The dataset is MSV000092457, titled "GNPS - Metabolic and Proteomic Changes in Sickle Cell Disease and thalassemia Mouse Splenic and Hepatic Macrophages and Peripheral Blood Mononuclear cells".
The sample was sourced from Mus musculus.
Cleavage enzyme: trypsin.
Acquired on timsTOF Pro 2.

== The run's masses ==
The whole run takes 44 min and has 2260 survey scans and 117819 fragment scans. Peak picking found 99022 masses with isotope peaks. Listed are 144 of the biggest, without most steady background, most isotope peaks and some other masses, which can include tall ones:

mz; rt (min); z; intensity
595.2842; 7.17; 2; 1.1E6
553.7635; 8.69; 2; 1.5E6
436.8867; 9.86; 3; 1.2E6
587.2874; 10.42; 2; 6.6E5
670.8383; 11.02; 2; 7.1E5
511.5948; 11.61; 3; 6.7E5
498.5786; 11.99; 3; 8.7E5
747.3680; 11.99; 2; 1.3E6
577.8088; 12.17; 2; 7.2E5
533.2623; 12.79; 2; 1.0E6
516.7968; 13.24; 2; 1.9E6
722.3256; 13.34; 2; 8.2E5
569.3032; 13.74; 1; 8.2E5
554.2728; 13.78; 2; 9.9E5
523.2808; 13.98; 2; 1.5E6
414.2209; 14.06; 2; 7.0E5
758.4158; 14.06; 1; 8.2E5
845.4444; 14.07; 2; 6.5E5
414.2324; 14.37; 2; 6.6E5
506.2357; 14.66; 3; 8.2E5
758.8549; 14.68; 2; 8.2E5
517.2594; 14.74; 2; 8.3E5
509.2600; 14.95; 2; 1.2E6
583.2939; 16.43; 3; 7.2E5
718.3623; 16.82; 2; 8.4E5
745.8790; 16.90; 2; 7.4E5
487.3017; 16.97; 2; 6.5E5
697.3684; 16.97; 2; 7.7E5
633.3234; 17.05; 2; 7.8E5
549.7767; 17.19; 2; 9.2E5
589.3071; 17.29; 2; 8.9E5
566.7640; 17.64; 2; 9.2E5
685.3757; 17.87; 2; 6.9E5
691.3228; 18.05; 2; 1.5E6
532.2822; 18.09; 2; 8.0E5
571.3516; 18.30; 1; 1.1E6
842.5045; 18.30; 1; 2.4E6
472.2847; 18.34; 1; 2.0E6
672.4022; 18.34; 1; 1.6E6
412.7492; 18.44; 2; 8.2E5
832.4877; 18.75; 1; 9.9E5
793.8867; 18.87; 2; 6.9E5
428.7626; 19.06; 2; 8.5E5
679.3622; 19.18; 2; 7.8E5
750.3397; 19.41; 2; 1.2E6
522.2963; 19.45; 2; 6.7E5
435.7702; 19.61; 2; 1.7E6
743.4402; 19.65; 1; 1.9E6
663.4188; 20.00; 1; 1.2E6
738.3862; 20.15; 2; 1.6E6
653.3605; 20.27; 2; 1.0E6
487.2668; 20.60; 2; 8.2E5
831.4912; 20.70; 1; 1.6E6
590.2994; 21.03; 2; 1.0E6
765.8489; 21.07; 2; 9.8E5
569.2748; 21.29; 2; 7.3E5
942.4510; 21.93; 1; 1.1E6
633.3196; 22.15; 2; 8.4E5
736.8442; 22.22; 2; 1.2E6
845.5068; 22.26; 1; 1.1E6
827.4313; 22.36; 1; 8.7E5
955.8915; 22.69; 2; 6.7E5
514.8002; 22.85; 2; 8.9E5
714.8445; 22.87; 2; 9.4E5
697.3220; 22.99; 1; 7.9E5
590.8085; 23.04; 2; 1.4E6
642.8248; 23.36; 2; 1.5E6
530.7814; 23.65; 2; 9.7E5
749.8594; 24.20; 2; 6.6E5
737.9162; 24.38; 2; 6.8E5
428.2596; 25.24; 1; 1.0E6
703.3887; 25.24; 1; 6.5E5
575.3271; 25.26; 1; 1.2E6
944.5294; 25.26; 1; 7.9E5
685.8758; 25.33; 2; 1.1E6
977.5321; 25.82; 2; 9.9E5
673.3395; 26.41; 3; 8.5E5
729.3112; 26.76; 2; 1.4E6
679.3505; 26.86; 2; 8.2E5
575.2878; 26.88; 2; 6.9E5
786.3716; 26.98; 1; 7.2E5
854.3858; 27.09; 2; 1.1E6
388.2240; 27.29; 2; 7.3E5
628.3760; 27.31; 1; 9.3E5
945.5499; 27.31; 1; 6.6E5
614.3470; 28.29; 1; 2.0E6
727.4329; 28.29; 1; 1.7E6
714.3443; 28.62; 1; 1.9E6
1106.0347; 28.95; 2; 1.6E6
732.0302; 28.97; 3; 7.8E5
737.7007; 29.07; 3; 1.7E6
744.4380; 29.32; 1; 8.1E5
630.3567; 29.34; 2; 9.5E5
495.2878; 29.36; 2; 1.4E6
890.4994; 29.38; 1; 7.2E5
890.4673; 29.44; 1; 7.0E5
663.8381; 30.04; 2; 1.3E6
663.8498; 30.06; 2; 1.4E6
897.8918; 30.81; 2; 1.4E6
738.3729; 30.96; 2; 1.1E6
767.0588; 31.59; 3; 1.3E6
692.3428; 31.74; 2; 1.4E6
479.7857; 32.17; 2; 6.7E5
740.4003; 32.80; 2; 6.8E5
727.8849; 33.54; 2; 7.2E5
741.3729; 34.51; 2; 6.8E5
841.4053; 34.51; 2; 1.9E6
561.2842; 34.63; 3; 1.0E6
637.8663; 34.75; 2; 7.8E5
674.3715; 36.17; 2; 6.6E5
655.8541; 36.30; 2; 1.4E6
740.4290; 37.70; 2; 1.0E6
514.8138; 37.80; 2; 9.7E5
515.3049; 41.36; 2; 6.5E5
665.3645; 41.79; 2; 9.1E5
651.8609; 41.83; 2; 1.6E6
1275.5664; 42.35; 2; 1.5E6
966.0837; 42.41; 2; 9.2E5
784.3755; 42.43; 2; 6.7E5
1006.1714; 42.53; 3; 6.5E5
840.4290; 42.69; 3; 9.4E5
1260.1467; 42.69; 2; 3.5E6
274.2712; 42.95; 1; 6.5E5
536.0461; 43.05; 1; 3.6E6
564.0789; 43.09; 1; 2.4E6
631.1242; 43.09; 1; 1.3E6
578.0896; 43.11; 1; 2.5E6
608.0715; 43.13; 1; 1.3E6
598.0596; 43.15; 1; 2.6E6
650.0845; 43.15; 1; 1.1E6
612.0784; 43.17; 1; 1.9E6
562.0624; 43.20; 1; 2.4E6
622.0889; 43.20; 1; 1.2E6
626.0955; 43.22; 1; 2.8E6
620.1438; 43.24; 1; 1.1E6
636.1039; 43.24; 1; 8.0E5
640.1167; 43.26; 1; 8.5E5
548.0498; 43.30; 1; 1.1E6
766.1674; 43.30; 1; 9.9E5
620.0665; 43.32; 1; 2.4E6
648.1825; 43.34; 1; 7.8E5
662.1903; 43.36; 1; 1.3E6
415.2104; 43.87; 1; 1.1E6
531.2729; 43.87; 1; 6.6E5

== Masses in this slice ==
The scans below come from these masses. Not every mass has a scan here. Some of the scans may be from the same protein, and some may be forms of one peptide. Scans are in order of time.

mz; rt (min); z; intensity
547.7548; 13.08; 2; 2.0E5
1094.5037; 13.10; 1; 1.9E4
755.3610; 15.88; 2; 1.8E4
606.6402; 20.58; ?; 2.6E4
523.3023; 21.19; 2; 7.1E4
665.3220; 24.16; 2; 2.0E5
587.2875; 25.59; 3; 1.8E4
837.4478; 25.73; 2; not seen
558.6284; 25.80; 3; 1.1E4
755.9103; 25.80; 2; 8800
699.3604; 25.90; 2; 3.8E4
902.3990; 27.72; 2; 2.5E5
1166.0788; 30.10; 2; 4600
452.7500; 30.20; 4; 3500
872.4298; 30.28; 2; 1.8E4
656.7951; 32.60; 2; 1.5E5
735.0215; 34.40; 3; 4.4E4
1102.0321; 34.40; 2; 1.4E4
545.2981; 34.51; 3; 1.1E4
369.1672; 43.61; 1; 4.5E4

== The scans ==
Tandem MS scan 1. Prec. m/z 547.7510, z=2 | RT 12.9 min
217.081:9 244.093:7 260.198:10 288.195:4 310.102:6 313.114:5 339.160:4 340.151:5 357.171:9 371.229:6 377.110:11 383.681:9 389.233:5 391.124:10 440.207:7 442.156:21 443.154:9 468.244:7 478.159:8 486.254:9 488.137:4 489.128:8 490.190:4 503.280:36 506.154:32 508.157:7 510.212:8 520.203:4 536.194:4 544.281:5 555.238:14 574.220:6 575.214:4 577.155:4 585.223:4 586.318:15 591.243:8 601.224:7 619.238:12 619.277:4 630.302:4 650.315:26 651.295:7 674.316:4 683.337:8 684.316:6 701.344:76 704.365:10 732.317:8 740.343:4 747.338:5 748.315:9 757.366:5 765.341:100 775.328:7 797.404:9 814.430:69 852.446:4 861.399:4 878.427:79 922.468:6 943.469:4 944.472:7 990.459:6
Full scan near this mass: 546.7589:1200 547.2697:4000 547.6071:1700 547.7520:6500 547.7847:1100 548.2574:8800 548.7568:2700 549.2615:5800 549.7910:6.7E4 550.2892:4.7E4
Proposed peptide: SEIDM[+15.9949]NEIK
Confidence: 0.99
Next best: none found
Protein: Annexin A1 (Anxa1, P10107)
Peak identities:
765.34 → y6
878.43 → y7
701.34 → y6-CH4SO
814.43 → y7-CH4SO
503.28 → y4
506.15 → internal DM[+15.9949]NE
650.32 → y5
586.32 → y5-CH4SO
377.11 → internal DM[+15.9949]N
391.12 → internal M[+15.9949]NE
260.20 → y2
217.08 → b2
748.32 → y6-NH3
486.25 → y4-NH3
371.23 → y3-H2O
574.22 → b5-H2O
943.47 → y8-CH4SO
861.40 → y7-NH3

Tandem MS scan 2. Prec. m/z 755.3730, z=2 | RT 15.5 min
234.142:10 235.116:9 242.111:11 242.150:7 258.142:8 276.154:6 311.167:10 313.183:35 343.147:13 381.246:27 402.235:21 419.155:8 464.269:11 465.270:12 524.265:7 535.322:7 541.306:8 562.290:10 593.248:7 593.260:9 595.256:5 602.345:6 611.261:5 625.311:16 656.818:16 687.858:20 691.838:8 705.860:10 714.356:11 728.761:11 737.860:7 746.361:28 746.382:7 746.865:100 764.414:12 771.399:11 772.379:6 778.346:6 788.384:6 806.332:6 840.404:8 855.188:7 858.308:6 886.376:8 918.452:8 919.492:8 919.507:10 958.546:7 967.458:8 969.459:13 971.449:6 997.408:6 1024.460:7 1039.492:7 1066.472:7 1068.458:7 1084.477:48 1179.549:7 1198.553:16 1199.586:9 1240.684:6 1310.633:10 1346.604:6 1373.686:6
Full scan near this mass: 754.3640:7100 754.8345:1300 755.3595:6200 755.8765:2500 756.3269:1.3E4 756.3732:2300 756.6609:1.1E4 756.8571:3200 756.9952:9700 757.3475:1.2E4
Proposed peptide: QAILDETKGDYEK
Confidence: 0.99
Next best: none found
Protein: Annexin A1 (Anxa1, P10107)
Peak identities:
746.87 → parent-NH3^2+
1084.48 → y9
313.18 → b3
746.36 → parent-H2O^2+
969.46 → y8
771.40 → b7
1310.63 → y11
593.26 → y5-H2O
840.40 → y7
258.14 → y2-H2O
541.31 → b5
1179.55 → y10-H2O
524.27 → b5-NH3
1066.47 → y9-H2O
276.15 → y2
1346.60 → b12-NH3
611.26 → y5

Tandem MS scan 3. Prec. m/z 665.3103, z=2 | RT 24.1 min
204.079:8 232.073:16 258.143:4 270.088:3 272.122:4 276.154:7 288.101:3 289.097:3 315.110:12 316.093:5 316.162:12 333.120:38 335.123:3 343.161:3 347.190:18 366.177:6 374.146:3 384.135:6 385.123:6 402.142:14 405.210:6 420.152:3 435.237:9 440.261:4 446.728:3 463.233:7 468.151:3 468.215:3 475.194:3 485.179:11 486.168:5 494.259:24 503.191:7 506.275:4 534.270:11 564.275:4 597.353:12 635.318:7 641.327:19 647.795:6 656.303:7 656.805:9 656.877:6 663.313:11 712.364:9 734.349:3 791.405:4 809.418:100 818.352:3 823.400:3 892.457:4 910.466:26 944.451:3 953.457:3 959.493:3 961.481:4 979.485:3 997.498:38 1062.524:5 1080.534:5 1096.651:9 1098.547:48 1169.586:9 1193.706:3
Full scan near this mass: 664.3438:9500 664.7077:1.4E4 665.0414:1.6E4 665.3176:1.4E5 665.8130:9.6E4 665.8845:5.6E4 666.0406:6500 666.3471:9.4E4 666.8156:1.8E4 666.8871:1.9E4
Proposed peptide: C[+57.0215]ATSTPAFFAEK
Confidence: 0.99
Next best: none found
Protein: Annexin A1 (Anxa1, P10107)
Peak identities:
809.42 → y7
1098.55 → y10
333.12 → b3
997.50 → y9
910.47 → y8
494.26 → y4
641.33 → y5
347.19 → y3
232.07 → b2
402.14 → b4-H2O
315.11 → b3-H2O
316.16 → internal PAF
663.31 → internal PAFFAE
534.27 → internal PAFFA
656.81 → parent-NH3^2+
712.36 → y6
1169.59 → y11
204.08 → a2
463.23 → internal PAFF
503.19 → b5-H2O
656.30 → parent-H2O^2+
276.15 → y2
405.21 → y7^2+
366.18 → internal AFF
1080.53 → y10-H2O
258.14 → y2-H2O
892.46 → y8-H2O
791.41 → y7-H2O
979.49 → y9-H2O
420.15 → b4
446.73 → y8-H2O^2+
818.35 → b8-H2O

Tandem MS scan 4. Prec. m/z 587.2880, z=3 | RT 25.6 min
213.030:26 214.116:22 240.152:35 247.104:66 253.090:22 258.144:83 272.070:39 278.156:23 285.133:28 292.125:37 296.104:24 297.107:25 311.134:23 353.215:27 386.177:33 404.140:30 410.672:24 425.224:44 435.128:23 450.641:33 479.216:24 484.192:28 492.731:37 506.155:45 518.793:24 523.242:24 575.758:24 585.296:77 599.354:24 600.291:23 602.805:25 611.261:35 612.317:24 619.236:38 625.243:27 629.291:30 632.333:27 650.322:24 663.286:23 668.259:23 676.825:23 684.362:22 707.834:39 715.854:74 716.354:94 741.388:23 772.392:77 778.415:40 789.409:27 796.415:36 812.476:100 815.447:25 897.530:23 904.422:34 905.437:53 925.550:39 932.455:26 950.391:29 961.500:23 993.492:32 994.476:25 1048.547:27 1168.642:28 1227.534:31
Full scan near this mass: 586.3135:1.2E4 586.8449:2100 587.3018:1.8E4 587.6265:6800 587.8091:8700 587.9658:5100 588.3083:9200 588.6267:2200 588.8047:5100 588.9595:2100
Proposed peptide: SEIDM[+15.9949]NEIKVFYQK
Confidence: 0.99
Next best: none found
Protein: Annexin A1 (Anxa1, P10107)
Peak identities:
812.48 → y6
716.35 → y11^2+ 13C
258.14 → y2-NH3
772.39 → y12^2+
585.30 → y4
715.85 → y11^2+
506.16 → internal DM[+15.9949]NE
925.55 → y7
1168.64 → y9
518.79 → y8-H2O^2+
684.36 → y5

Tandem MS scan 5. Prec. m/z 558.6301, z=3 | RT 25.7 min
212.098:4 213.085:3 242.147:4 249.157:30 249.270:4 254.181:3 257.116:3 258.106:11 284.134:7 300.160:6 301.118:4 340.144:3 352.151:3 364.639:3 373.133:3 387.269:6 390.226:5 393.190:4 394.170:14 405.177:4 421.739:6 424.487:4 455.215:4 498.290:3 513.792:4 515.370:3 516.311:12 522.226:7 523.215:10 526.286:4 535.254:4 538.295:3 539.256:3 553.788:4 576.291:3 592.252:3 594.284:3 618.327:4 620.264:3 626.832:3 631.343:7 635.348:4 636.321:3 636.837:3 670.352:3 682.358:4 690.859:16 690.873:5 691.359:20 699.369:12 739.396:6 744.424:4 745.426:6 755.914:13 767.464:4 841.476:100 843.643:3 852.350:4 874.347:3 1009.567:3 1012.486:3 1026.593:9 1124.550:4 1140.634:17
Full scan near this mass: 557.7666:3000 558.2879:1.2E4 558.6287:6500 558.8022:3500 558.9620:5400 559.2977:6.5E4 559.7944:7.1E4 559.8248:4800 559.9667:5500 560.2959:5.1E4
Proposed peptide: YLQENGKPLDEVLR
Confidence: 0.99
Next best: none found
Protein: Annexin A1 (Anxa1, P10107)
Peak identities:
841.48 → y7
249.16 → a2
691.36 → y12-NH3^2+ 13C
1140.63 → y10
690.86 → y12-NH3^2+
755.91 → y13^2+
699.37 → y12^2+
516.31 → y4
258.11 → internal QE
1026.59 → y9
631.34 → y5
387.27 → y3
635.35 → y11^2+
455.22 → internal PLDE
242.15 → internal LQ
744.42 → y6
513.79 → y9^2+
626.83 → y11-NH3^2+
1009.57 → y9-NH3

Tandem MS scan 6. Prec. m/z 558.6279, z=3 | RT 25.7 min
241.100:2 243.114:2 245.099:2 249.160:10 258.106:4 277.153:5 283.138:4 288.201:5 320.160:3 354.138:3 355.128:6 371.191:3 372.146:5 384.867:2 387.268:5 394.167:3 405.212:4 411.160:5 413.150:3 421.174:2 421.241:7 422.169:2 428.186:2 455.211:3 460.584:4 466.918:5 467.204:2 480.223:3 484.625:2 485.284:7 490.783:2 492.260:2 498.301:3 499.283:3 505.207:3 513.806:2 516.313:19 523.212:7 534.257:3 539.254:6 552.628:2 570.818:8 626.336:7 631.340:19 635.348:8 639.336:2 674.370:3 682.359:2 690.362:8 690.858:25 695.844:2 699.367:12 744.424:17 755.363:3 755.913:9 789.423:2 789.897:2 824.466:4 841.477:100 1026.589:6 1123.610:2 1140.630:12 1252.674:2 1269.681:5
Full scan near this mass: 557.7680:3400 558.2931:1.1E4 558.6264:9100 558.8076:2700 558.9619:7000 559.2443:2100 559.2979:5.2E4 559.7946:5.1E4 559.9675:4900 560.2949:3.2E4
Same precursor as scan 5 and at about the same time. Shared peaks include that scan's y5, y6, y7, y9, y10, y11^2+, y12^2+ and y13^2+.
Proposed peptide: YLQENGKPLDEVLR
Confidence: 0.99
Next best: none found
Protein: Annexin A1 (Anxa1, P10107)
Peak identities:
841.48 → y7
690.86 → y12-NH3^2+
516.31 → y4
631.34 → y5
744.42 → y6
699.37 → y12^2+
1140.63 → y10
249.16 → a2
755.91 → y13^2+
690.36 → y12-H2O^2+
635.35 → y11^2+
570.82 → y10^2+
421.24 → y7^2+
626.34 → y11-H2O^2+
485.28 → y8^2+
1026.59 → y9
288.20 → y2
387.27 → y3
277.15 → b2
1269.68 → y11
258.11 → internal QE
405.21 → b3
534.26 → b4
498.30 → y4-H2O
371.19 → internal LQE
455.21 → internal PLDE
499.28 → y4-NH3
513.81 → y9^2+
1252.67 → y11-NH3
552.63 → parent-H2O^3+
1123.61 → y10-NH3

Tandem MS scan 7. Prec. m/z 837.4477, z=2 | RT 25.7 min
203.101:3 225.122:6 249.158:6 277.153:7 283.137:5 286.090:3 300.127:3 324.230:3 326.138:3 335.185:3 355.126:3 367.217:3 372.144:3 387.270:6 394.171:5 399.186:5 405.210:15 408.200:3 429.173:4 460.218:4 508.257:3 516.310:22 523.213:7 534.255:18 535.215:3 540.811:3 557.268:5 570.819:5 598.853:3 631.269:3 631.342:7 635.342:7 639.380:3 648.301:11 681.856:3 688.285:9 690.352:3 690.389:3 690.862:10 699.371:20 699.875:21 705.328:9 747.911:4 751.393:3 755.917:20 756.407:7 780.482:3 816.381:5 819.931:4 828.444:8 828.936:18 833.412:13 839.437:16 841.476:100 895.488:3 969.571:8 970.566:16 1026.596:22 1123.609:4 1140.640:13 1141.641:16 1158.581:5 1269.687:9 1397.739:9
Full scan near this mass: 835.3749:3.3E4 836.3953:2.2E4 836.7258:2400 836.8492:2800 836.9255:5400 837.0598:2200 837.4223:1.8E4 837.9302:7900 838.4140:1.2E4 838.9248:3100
The same neutral mass as scan 5, in a different charge state and at about the same time. Shared peaks include that scan's y4, y5, y7, y9, y10, y11^2+, y12^2+ and y13^2+.
Proposed peptide: YLQENGKPLDEVLR
Confidence: 0.99
Next best: none found
Protein: Annexin A1 (Anxa1, P10107)
Peak identities:
841.48 → y7
1026.60 → y9
516.31 → y4
699.88 → y12^2+ 13C
755.92 → y13^2+
699.37 → y12^2+
828.94 → parent-NH3^2+
534.26 → b4
1141.64 → y10 13C
405.21 → b3
1140.64 → y10
833.41 → b7
648.30 → b5
690.86 → y12-NH3^2+
705.33 → b6
1269.69 → y11
688.29 → b6-NH3
1397.74 → y12
969.57 → y8
828.44 → parent-H2O^2+
277.15 → b2
631.34 → y5
635.34 → y11^2+
387.27 → y3
249.16 → a2
570.82 → y10^2+
1158.58 → b10
816.38 → b7-NH3
429.17 → internal QENG
1123.61 → y10-NH3
631.27 → b5-NH3
408.20 → b7-H2O^2+

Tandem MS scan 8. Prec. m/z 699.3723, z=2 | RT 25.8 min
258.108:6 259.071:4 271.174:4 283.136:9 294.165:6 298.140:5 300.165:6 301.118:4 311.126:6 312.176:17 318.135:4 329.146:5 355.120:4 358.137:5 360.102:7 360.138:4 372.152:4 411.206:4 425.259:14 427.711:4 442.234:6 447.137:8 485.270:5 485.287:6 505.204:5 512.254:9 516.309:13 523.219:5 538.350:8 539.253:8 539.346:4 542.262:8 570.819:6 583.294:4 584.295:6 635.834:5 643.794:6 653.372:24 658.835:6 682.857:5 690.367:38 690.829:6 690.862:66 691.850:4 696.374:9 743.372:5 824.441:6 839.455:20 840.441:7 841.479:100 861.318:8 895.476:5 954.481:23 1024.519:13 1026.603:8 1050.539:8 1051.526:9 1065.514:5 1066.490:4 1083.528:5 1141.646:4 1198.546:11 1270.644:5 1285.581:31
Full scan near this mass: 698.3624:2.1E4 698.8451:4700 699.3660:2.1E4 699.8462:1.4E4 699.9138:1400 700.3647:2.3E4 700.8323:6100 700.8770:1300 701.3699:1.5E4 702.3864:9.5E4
Against scan 6, the neutral mass is about 276.13 Da lighter. Recurring here: that scan's y4, y7, y8^2+, y9 and y10^2+.
Proposed peptide: QENGKPLDEVLR
Confidence: 0.75
Next best: none found
Protein: Annexin A1 (Anxa1, P10107), if the peptide is right
Peak identities:
841.48 → y7
690.86 → parent-NH3^2+
690.37 → parent-H2O^2+
516.31 → y4
1026.60 → y9
539.25 → b5-H2O
824.44 → y7-NH3
485.29 → y8^2+
570.82 → y10^2+
300.17 → internal NGK
258.11 → b2
271.17 → y2-NH3
372.15 → b3
355.12 → b3-NH3

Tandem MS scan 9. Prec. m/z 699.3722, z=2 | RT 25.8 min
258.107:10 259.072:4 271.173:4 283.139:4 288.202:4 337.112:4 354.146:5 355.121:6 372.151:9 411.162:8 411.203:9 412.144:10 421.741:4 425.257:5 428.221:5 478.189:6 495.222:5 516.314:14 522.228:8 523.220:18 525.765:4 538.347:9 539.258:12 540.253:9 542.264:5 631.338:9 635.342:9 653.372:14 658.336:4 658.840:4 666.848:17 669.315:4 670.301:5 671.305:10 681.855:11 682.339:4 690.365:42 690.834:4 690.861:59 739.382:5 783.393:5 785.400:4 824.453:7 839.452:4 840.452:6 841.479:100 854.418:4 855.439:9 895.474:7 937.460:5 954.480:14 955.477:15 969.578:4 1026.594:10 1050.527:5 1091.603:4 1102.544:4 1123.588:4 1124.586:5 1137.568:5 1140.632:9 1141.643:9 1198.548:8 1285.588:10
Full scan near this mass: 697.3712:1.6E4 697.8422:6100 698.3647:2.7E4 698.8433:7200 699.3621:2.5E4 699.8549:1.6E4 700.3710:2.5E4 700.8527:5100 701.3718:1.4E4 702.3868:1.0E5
Compared with scan 6, the neutral mass is about 276.13 Da lighter. Recurring here: scan 6's y2, y4, y5, y7, y9, y10 and y11^2+.
Proposed peptide: QENGKPLDEVLR
Confidence: 0.99
Next best: none found
Protein: Annexin A1 (Anxa1, P10107)
Peak identities:
841.48 → y7
690.86 → parent-NH3^2+
690.37 → parent-H2O^2+
516.31 → y4
539.26 → b5-H2O
258.11 → b2
412.14 → b4-NH3
1026.59 → y9
631.34 → y5
1141.64 → y10 13C
372.15 → b3
635.34 → y11^2+
1140.63 → y10
411.16 → b4-H2O
824.45 → y7-NH3
355.12 → b3-NH3
354.15 → b3-H2O
969.58 → y8
288.20 → y2
271.17 → y2-NH3

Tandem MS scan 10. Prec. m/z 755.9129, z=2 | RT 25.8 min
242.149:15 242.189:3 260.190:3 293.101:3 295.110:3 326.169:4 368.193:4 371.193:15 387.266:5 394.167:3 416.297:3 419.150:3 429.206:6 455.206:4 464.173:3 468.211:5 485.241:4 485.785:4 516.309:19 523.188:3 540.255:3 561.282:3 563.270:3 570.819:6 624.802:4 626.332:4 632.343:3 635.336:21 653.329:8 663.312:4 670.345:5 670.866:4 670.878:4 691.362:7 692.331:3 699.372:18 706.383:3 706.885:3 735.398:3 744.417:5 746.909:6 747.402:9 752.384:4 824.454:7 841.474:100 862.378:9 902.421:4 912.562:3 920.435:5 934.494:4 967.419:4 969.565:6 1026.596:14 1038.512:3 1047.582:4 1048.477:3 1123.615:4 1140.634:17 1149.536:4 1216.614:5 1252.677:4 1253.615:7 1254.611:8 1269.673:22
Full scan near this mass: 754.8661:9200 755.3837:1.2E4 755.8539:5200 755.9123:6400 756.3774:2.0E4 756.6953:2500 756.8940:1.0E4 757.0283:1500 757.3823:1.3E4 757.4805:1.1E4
Relative to scan 9, this peptide measures about 113.08 Da heavier. Recurring here: scan 9's y4, y7, y8, y9, y10 and y11^2+. Shifted by that mass: scan 9's b2 to 371.19 (b3 here), b3 to 485.24 (b4 here), y5 to 744.42 (y6 here).
Proposed peptide: LQENGKPLDEVLR
Confidence: 0.99
Next best: none found
Protein: Annexin A1 (Anxa1, P10107)
Peak identities:
841.47 → y7
1269.67 → y11
635.34 → y11^2+
516.31 → y4
699.37 → y12^2+
1140.63 → y10
371.19 → b3
242.15 → b2
1026.60 → y9
747.40 → parent-NH3^2+
653.33 → b6-NH3
824.45 → y7-NH3
746.91 → parent-H2O^2+
570.82 → y10^2+
429.21 → internal ENGK
969.57 → y8
468.21 → b4-NH3
387.27 → y3
744.42 → y6
670.35 → b6
485.24 → b4
626.33 → y11-H2O^2+
1252.68 → y11-NH3
1123.62 → y10-NH3
326.17 → internal PLD

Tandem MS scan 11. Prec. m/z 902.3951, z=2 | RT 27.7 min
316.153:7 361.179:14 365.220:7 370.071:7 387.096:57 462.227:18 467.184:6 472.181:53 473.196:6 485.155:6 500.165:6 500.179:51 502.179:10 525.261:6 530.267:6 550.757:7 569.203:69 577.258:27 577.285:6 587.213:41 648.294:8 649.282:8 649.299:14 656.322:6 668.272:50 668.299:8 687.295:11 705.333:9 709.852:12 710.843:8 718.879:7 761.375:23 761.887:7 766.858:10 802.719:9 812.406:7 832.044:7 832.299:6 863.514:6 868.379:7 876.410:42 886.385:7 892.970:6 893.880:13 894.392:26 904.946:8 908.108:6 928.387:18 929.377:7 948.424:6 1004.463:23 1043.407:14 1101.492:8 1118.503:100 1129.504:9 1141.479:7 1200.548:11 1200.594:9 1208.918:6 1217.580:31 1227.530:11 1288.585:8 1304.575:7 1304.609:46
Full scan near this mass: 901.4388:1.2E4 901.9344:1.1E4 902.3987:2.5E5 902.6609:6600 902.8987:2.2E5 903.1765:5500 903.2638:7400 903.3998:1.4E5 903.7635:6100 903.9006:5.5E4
Proposed peptide: C[+57.0215]Q[-17.0265]DLSVNQDLADTDAR
Confidence: 0.90
Next best: none found
Protein: Annexin A1 (Anxa1, P10107)
Peak identities:
1118.50 → y10
569.20 → b5-H2O
387.10 → b3
500.18 → b4
668.27 → b6-H2O
1304.61 → y12
876.41 → y8
587.21 → b5
1217.58 → y11
577.26 → y5
1004.46 → y9
761.38 → y7
462.23 → y4
928.39 → b8
1043.41 → b9
361.18 → y3
893.88 → parent-NH3^2+
1200.55 → y11-NH3
1227.53 → b11
766.86 → y14^2+
1101.49 → y10-NH3
648.29 → y6
370.07 → b3-NH3
550.76 → y10-H2O^2+

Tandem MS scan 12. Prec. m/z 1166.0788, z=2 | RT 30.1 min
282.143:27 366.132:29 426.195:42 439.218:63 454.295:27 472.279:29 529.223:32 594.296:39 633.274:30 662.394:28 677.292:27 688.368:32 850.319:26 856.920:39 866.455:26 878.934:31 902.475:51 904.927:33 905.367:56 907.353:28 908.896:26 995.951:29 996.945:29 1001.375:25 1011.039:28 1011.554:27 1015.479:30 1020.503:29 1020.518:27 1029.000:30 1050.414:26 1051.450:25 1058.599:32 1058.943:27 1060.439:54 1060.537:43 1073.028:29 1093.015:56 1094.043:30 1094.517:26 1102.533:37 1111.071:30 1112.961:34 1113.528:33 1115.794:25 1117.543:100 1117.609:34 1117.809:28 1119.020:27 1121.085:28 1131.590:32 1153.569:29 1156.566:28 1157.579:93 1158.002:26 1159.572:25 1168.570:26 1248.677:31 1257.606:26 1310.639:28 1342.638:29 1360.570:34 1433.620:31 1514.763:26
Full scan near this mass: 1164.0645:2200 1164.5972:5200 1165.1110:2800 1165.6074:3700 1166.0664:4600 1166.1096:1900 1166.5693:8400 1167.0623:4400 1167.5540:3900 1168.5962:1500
Proposed peptide: KYGISLC[+57.0215]QAILDETKGDYEK
Confidence: 0.90
Next best: none found
Protein: Annexin A1 (Anxa1, P10107)
Peak identities:
1157.58 → parent-NH3^2+
439.22 → y3
1093.02 → b19^2+
1020.50 → y18^2+
662.39 → b6
1310.64 → y11

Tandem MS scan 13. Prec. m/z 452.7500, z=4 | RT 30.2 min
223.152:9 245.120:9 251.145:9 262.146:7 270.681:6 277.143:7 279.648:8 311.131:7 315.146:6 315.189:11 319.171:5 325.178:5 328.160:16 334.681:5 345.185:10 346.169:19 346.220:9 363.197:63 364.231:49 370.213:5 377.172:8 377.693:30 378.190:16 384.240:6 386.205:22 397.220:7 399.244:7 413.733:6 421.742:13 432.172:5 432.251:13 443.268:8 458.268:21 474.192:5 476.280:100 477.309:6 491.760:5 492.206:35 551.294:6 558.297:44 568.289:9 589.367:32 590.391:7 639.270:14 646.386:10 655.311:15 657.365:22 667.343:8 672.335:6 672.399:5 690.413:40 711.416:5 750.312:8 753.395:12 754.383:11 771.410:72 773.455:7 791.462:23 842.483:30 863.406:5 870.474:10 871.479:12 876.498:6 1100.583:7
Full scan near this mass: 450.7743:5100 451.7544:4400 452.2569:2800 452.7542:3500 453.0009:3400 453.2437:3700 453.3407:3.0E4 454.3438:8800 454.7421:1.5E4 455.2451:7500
Proposed peptide: RKGTDVNVFTTILTSR
Confidence: 0.99
Next best: none found
Protein: Annexin A1 (Anxa1, P10107)
Peak identities:
476.28 → y4
771.41 → b7
363.20 → y3
558.30 → b5
690.41 → y6
589.37 → y5
377.69 → b7-NH3^2+
842.48 → a8
791.46 → y7
657.37 → b6
386.21 → b7^2+
458.27 → y4-H2O
346.17 → y3-NH3
753.40 → b7-H2O
754.38 → b7-NH3
870.47 → b8
345.19 → y3-H2O
245.12 → y2-NH3
279.65 → b5^2+
443.27 → b4
1100.58 → b10-H2O
773.46 → y7-H2O
551.29 → y15^3+
672.40 → y6-H2O

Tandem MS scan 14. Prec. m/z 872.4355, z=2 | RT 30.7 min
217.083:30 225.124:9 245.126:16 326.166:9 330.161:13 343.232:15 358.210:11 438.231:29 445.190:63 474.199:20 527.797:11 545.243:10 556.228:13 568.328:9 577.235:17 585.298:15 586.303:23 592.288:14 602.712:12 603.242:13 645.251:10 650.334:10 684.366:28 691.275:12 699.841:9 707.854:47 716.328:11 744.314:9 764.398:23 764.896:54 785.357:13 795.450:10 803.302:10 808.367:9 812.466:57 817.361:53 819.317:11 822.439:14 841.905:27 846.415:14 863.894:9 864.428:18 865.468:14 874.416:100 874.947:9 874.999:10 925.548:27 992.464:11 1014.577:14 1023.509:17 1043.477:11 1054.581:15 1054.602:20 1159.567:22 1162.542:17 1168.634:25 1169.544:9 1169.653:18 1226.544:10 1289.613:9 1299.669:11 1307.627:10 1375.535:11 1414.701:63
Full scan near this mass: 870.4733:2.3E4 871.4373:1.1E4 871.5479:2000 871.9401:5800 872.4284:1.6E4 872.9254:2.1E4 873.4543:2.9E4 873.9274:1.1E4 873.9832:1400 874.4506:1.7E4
Compared with scan 4, this peptide measures about 15.99 Da lighter. The peaks in common include scan 4's y4, y5, y6, y7 and y9. Moved by the same mass, divided by the ion's charge: that scan's y11^2+ to 707.85, y12^2+ to 764.40.
Proposed peptide: SEIDMNEIKVFYQK
Confidence: 0.99
Next best: none found
Protein: Annexin A1 (Anxa1, P10107)
Peak identities:
1414.70 → y11
445.19 → b4
812.47 → y6
707.85 → y11^2+
217.08 → b2
438.23 → y3
684.37 → y5
925.55 → y7
1168.63 → y9
764.40 → y12^2+
1159.57 → b10
474.20 → internal IDMN
1054.60 → y8
585.30 → y4
330.16 → b3
527.80 → y8^2+
819.32 → b7
1043.48 → b9-NH3
1299.67 → y10
795.45 → y6-NH3
650.33 → y10^2+
1289.61 → b11-NH3

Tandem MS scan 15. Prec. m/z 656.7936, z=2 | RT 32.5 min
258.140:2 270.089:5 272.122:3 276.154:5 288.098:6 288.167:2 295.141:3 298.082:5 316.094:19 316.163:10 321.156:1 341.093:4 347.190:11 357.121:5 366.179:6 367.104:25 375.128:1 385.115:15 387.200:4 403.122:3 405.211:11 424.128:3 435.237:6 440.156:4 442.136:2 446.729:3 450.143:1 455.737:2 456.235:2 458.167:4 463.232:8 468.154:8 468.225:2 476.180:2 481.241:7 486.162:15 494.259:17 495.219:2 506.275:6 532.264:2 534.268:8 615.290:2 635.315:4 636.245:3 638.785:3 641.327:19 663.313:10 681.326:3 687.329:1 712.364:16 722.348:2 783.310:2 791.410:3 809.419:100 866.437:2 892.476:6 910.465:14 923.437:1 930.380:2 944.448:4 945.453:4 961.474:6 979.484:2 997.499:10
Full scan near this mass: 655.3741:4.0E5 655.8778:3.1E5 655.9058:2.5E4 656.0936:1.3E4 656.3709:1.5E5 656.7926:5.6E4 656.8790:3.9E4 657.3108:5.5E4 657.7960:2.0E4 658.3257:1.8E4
Relative to scan 3, the neutral mass is about 17.03 Da lighter. The peaks in common include scan 3's y3, y4, y5, y6, y7, y7^2+, y8 and y9. Moved by the same mass: that scan's b3 to 316.09, b4 to 403.12.
Proposed peptide: C[+39.9949]ATSTPAFFAEK
Confidence: 0.70
Next best: none found
Protein: Annexin A1 (Anxa1, P10107), if the peptide is right
Peak identities:
809.42 → y7
641.33 → y5
316.09 → b3
494.26 → y4
712.36 → y6
385.12 → b4-H2O
486.16 → b5-H2O
910.47 → y8
405.21 → y7^2+
347.19 → y3
663.31 → internal PAFFAE
316.16 → internal PAF
997.50 → y9
534.27 → internal PAFFA
463.23 → internal PAFF
366.18 → internal AFF
288.10 → a3
298.08 → b3-H2O
276.15 → y2
446.73 → y8-H2O^2+
791.41 → y7-H2O
403.12 → b4
295.14 → internal FF
258.14 → y2-H2O
495.22 → internal FFAE
979.48 → y9-H2O
455.74 → y8^2+

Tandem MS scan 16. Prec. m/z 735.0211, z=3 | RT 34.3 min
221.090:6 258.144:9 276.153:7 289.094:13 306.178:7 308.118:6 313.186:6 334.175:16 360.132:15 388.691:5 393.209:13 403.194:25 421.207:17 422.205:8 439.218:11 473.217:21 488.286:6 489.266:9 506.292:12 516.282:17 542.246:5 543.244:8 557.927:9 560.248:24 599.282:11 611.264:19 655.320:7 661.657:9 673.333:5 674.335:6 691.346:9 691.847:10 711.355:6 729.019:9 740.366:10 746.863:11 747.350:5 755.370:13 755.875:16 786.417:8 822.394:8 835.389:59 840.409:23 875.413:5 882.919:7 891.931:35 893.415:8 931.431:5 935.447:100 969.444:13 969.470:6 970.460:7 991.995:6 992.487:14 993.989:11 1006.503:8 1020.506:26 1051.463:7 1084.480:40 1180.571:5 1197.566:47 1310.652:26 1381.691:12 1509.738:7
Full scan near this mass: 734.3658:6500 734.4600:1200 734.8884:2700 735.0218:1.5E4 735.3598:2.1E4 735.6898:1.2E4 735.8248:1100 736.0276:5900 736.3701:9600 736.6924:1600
Compared with scan 12, the neutral mass is about 128.10 Da lighter. The peaks in common include that scan's y3, y11 and y18^2+.
Proposed peptide: YGISLC[+57.0215]QAILDETKGDYEK
Confidence: 0.99
Next best: none found
Protein: Annexin A1 (Anxa1, P10107)
Peak identities:
935.45 → y16^2+
835.39 → y14^2+
1197.57 → y10
1084.48 → y9
891.93 → y15^2+
1020.51 → y18^2+
1310.65 → y11
403.19 → b4-H2O
840.41 → y7
473.22 → internal LC[+57.0215]QA
611.26 → y5
421.21 → b4
516.28 → b5-H2O
755.88 → y13^2+ 13C
334.18 → b3
360.13 → internal C[+57.0215]QA
969.44 → y8
755.37 → y13^2+
289.09 → internal C[+57.0215]Q
1381.69 → y12
746.86 → y13-NH3^2+
599.28 → y10^2+
439.22 → y3
691.85 → y12^2+ 13C
691.35 → y12^2+
729.02 → parent-H2O^3+
258.14 → y2-H2O
661.66 → y17^3+
893.42 → b8
822.39 → b7
1006.50 → b9
1509.74 → y13
276.15 → y2
306.18 → a3
882.92 → b16^2+
221.09 → b2
313.19 → internal QAI
992.00 → y17^2+
875.41 → b8-H2O

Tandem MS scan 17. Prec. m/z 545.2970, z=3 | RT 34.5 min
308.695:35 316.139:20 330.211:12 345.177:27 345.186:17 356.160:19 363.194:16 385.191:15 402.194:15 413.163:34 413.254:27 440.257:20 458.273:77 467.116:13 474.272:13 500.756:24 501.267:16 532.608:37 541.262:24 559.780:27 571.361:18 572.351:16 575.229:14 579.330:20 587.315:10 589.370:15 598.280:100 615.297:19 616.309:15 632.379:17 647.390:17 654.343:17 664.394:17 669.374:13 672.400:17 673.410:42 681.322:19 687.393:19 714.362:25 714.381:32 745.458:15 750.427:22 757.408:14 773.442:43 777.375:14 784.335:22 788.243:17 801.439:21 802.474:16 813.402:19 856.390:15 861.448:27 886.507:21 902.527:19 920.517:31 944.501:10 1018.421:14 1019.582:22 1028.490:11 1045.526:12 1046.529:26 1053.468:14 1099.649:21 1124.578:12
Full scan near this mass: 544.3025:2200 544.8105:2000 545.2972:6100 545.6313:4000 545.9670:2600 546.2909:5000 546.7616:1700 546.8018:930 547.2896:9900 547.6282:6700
Proposed peptide: KGTDVNVFTTILT[-18.0106]SR
Confidence: 0.55
Next best: KGTDVNVFTTILTS[-18.0106]R (0.30); KGTDVNVFTT[-18.0106]ILTSR (0.05)
The fragments leave the site open.
Protein: Annexin A1 (Anxa1, P10107)
Peak identities (first sequence):
598.28 → b6-NH3
458.27 → y4
773.44 → y7
714.38 → b7
920.52 → y8
861.45 → b8
1046.53 → b10-NH3
1019.58 → y9
440.26 → y4-H2O
902.53 → y8-H2O
571.36 → y5
345.19 → y3
672.40 → y6
501.27 → b5
402.19 → b4
1045.53 → b10-H2O
944.50 → b9-H2O

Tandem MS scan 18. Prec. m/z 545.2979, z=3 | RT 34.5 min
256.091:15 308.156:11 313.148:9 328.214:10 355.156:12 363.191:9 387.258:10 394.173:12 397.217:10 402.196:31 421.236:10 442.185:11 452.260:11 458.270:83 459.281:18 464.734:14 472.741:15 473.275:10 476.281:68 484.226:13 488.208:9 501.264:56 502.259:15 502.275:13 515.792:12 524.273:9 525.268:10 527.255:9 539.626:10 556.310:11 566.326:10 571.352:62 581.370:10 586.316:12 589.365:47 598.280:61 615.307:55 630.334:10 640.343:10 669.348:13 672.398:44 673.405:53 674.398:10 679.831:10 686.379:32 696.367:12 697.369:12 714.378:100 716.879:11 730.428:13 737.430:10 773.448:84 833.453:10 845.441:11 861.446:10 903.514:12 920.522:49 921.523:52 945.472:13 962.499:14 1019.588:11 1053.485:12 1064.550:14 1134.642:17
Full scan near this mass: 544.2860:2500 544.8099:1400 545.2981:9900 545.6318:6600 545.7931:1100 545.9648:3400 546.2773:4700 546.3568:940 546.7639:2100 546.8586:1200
Proposed peptide: unassigned

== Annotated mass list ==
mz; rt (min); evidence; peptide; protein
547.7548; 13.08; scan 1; SEIDM[+15.9949]NEIK; Anxa1
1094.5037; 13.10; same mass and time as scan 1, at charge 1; SEIDM[+15.9949]NEIK; Anxa1
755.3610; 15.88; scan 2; QAILDETKGDYEK; Anxa1
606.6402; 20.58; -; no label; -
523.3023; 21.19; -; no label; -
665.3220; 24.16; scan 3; C[+57.0215]ATSTPAFFAEK; Anxa1
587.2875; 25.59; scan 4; SEIDM[+15.9949]NEIKVFYQK; Anxa1
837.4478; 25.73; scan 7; YLQENGKPLDEVLR; Anxa1
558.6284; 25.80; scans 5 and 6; YLQENGKPLDEVLR; Anxa1
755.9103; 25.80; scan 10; LQENGKPLDEVLR; Anxa1
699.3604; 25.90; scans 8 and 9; QENGKPLDEVLR; Anxa1
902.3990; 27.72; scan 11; C[+57.0215]Q[-17.0265]DLSVNQDLADTDAR; Anxa1
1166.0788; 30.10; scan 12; KYGISLC[+57.0215]QAILDETKGDYEK; Anxa1
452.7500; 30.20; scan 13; RKGTDVNVFTTILTSR; Anxa1
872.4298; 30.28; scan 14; SEIDMNEIKVFYQK; Anxa1
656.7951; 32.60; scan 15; C[+39.9949]ATSTPAFFAEK (uncertain); Anxa1, if the peptide is right
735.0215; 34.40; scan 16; YGISLC[+57.0215]QAILDETKGDYEK; Anxa1
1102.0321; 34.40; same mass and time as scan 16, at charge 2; YGISLC[+57.0215]QAILDETKGDYEK; Anxa1
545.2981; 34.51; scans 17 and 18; KGTDVNVFTTILT[-18.0106]SR (site uncertain); Anxa1
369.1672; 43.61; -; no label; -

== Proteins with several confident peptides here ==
- Scans 1, 2, 3, 4, 5, 6, 7, 9, 10, 11, 12, 13, 14, 16 and 17: 12 peptides of Annexin A1 (Anxa1, P10107). These scans cover residues 84-97, 189-204, 213-228, 270-281 and 304-337 of its 346 residues. Scans 8 and 15 may belong here too.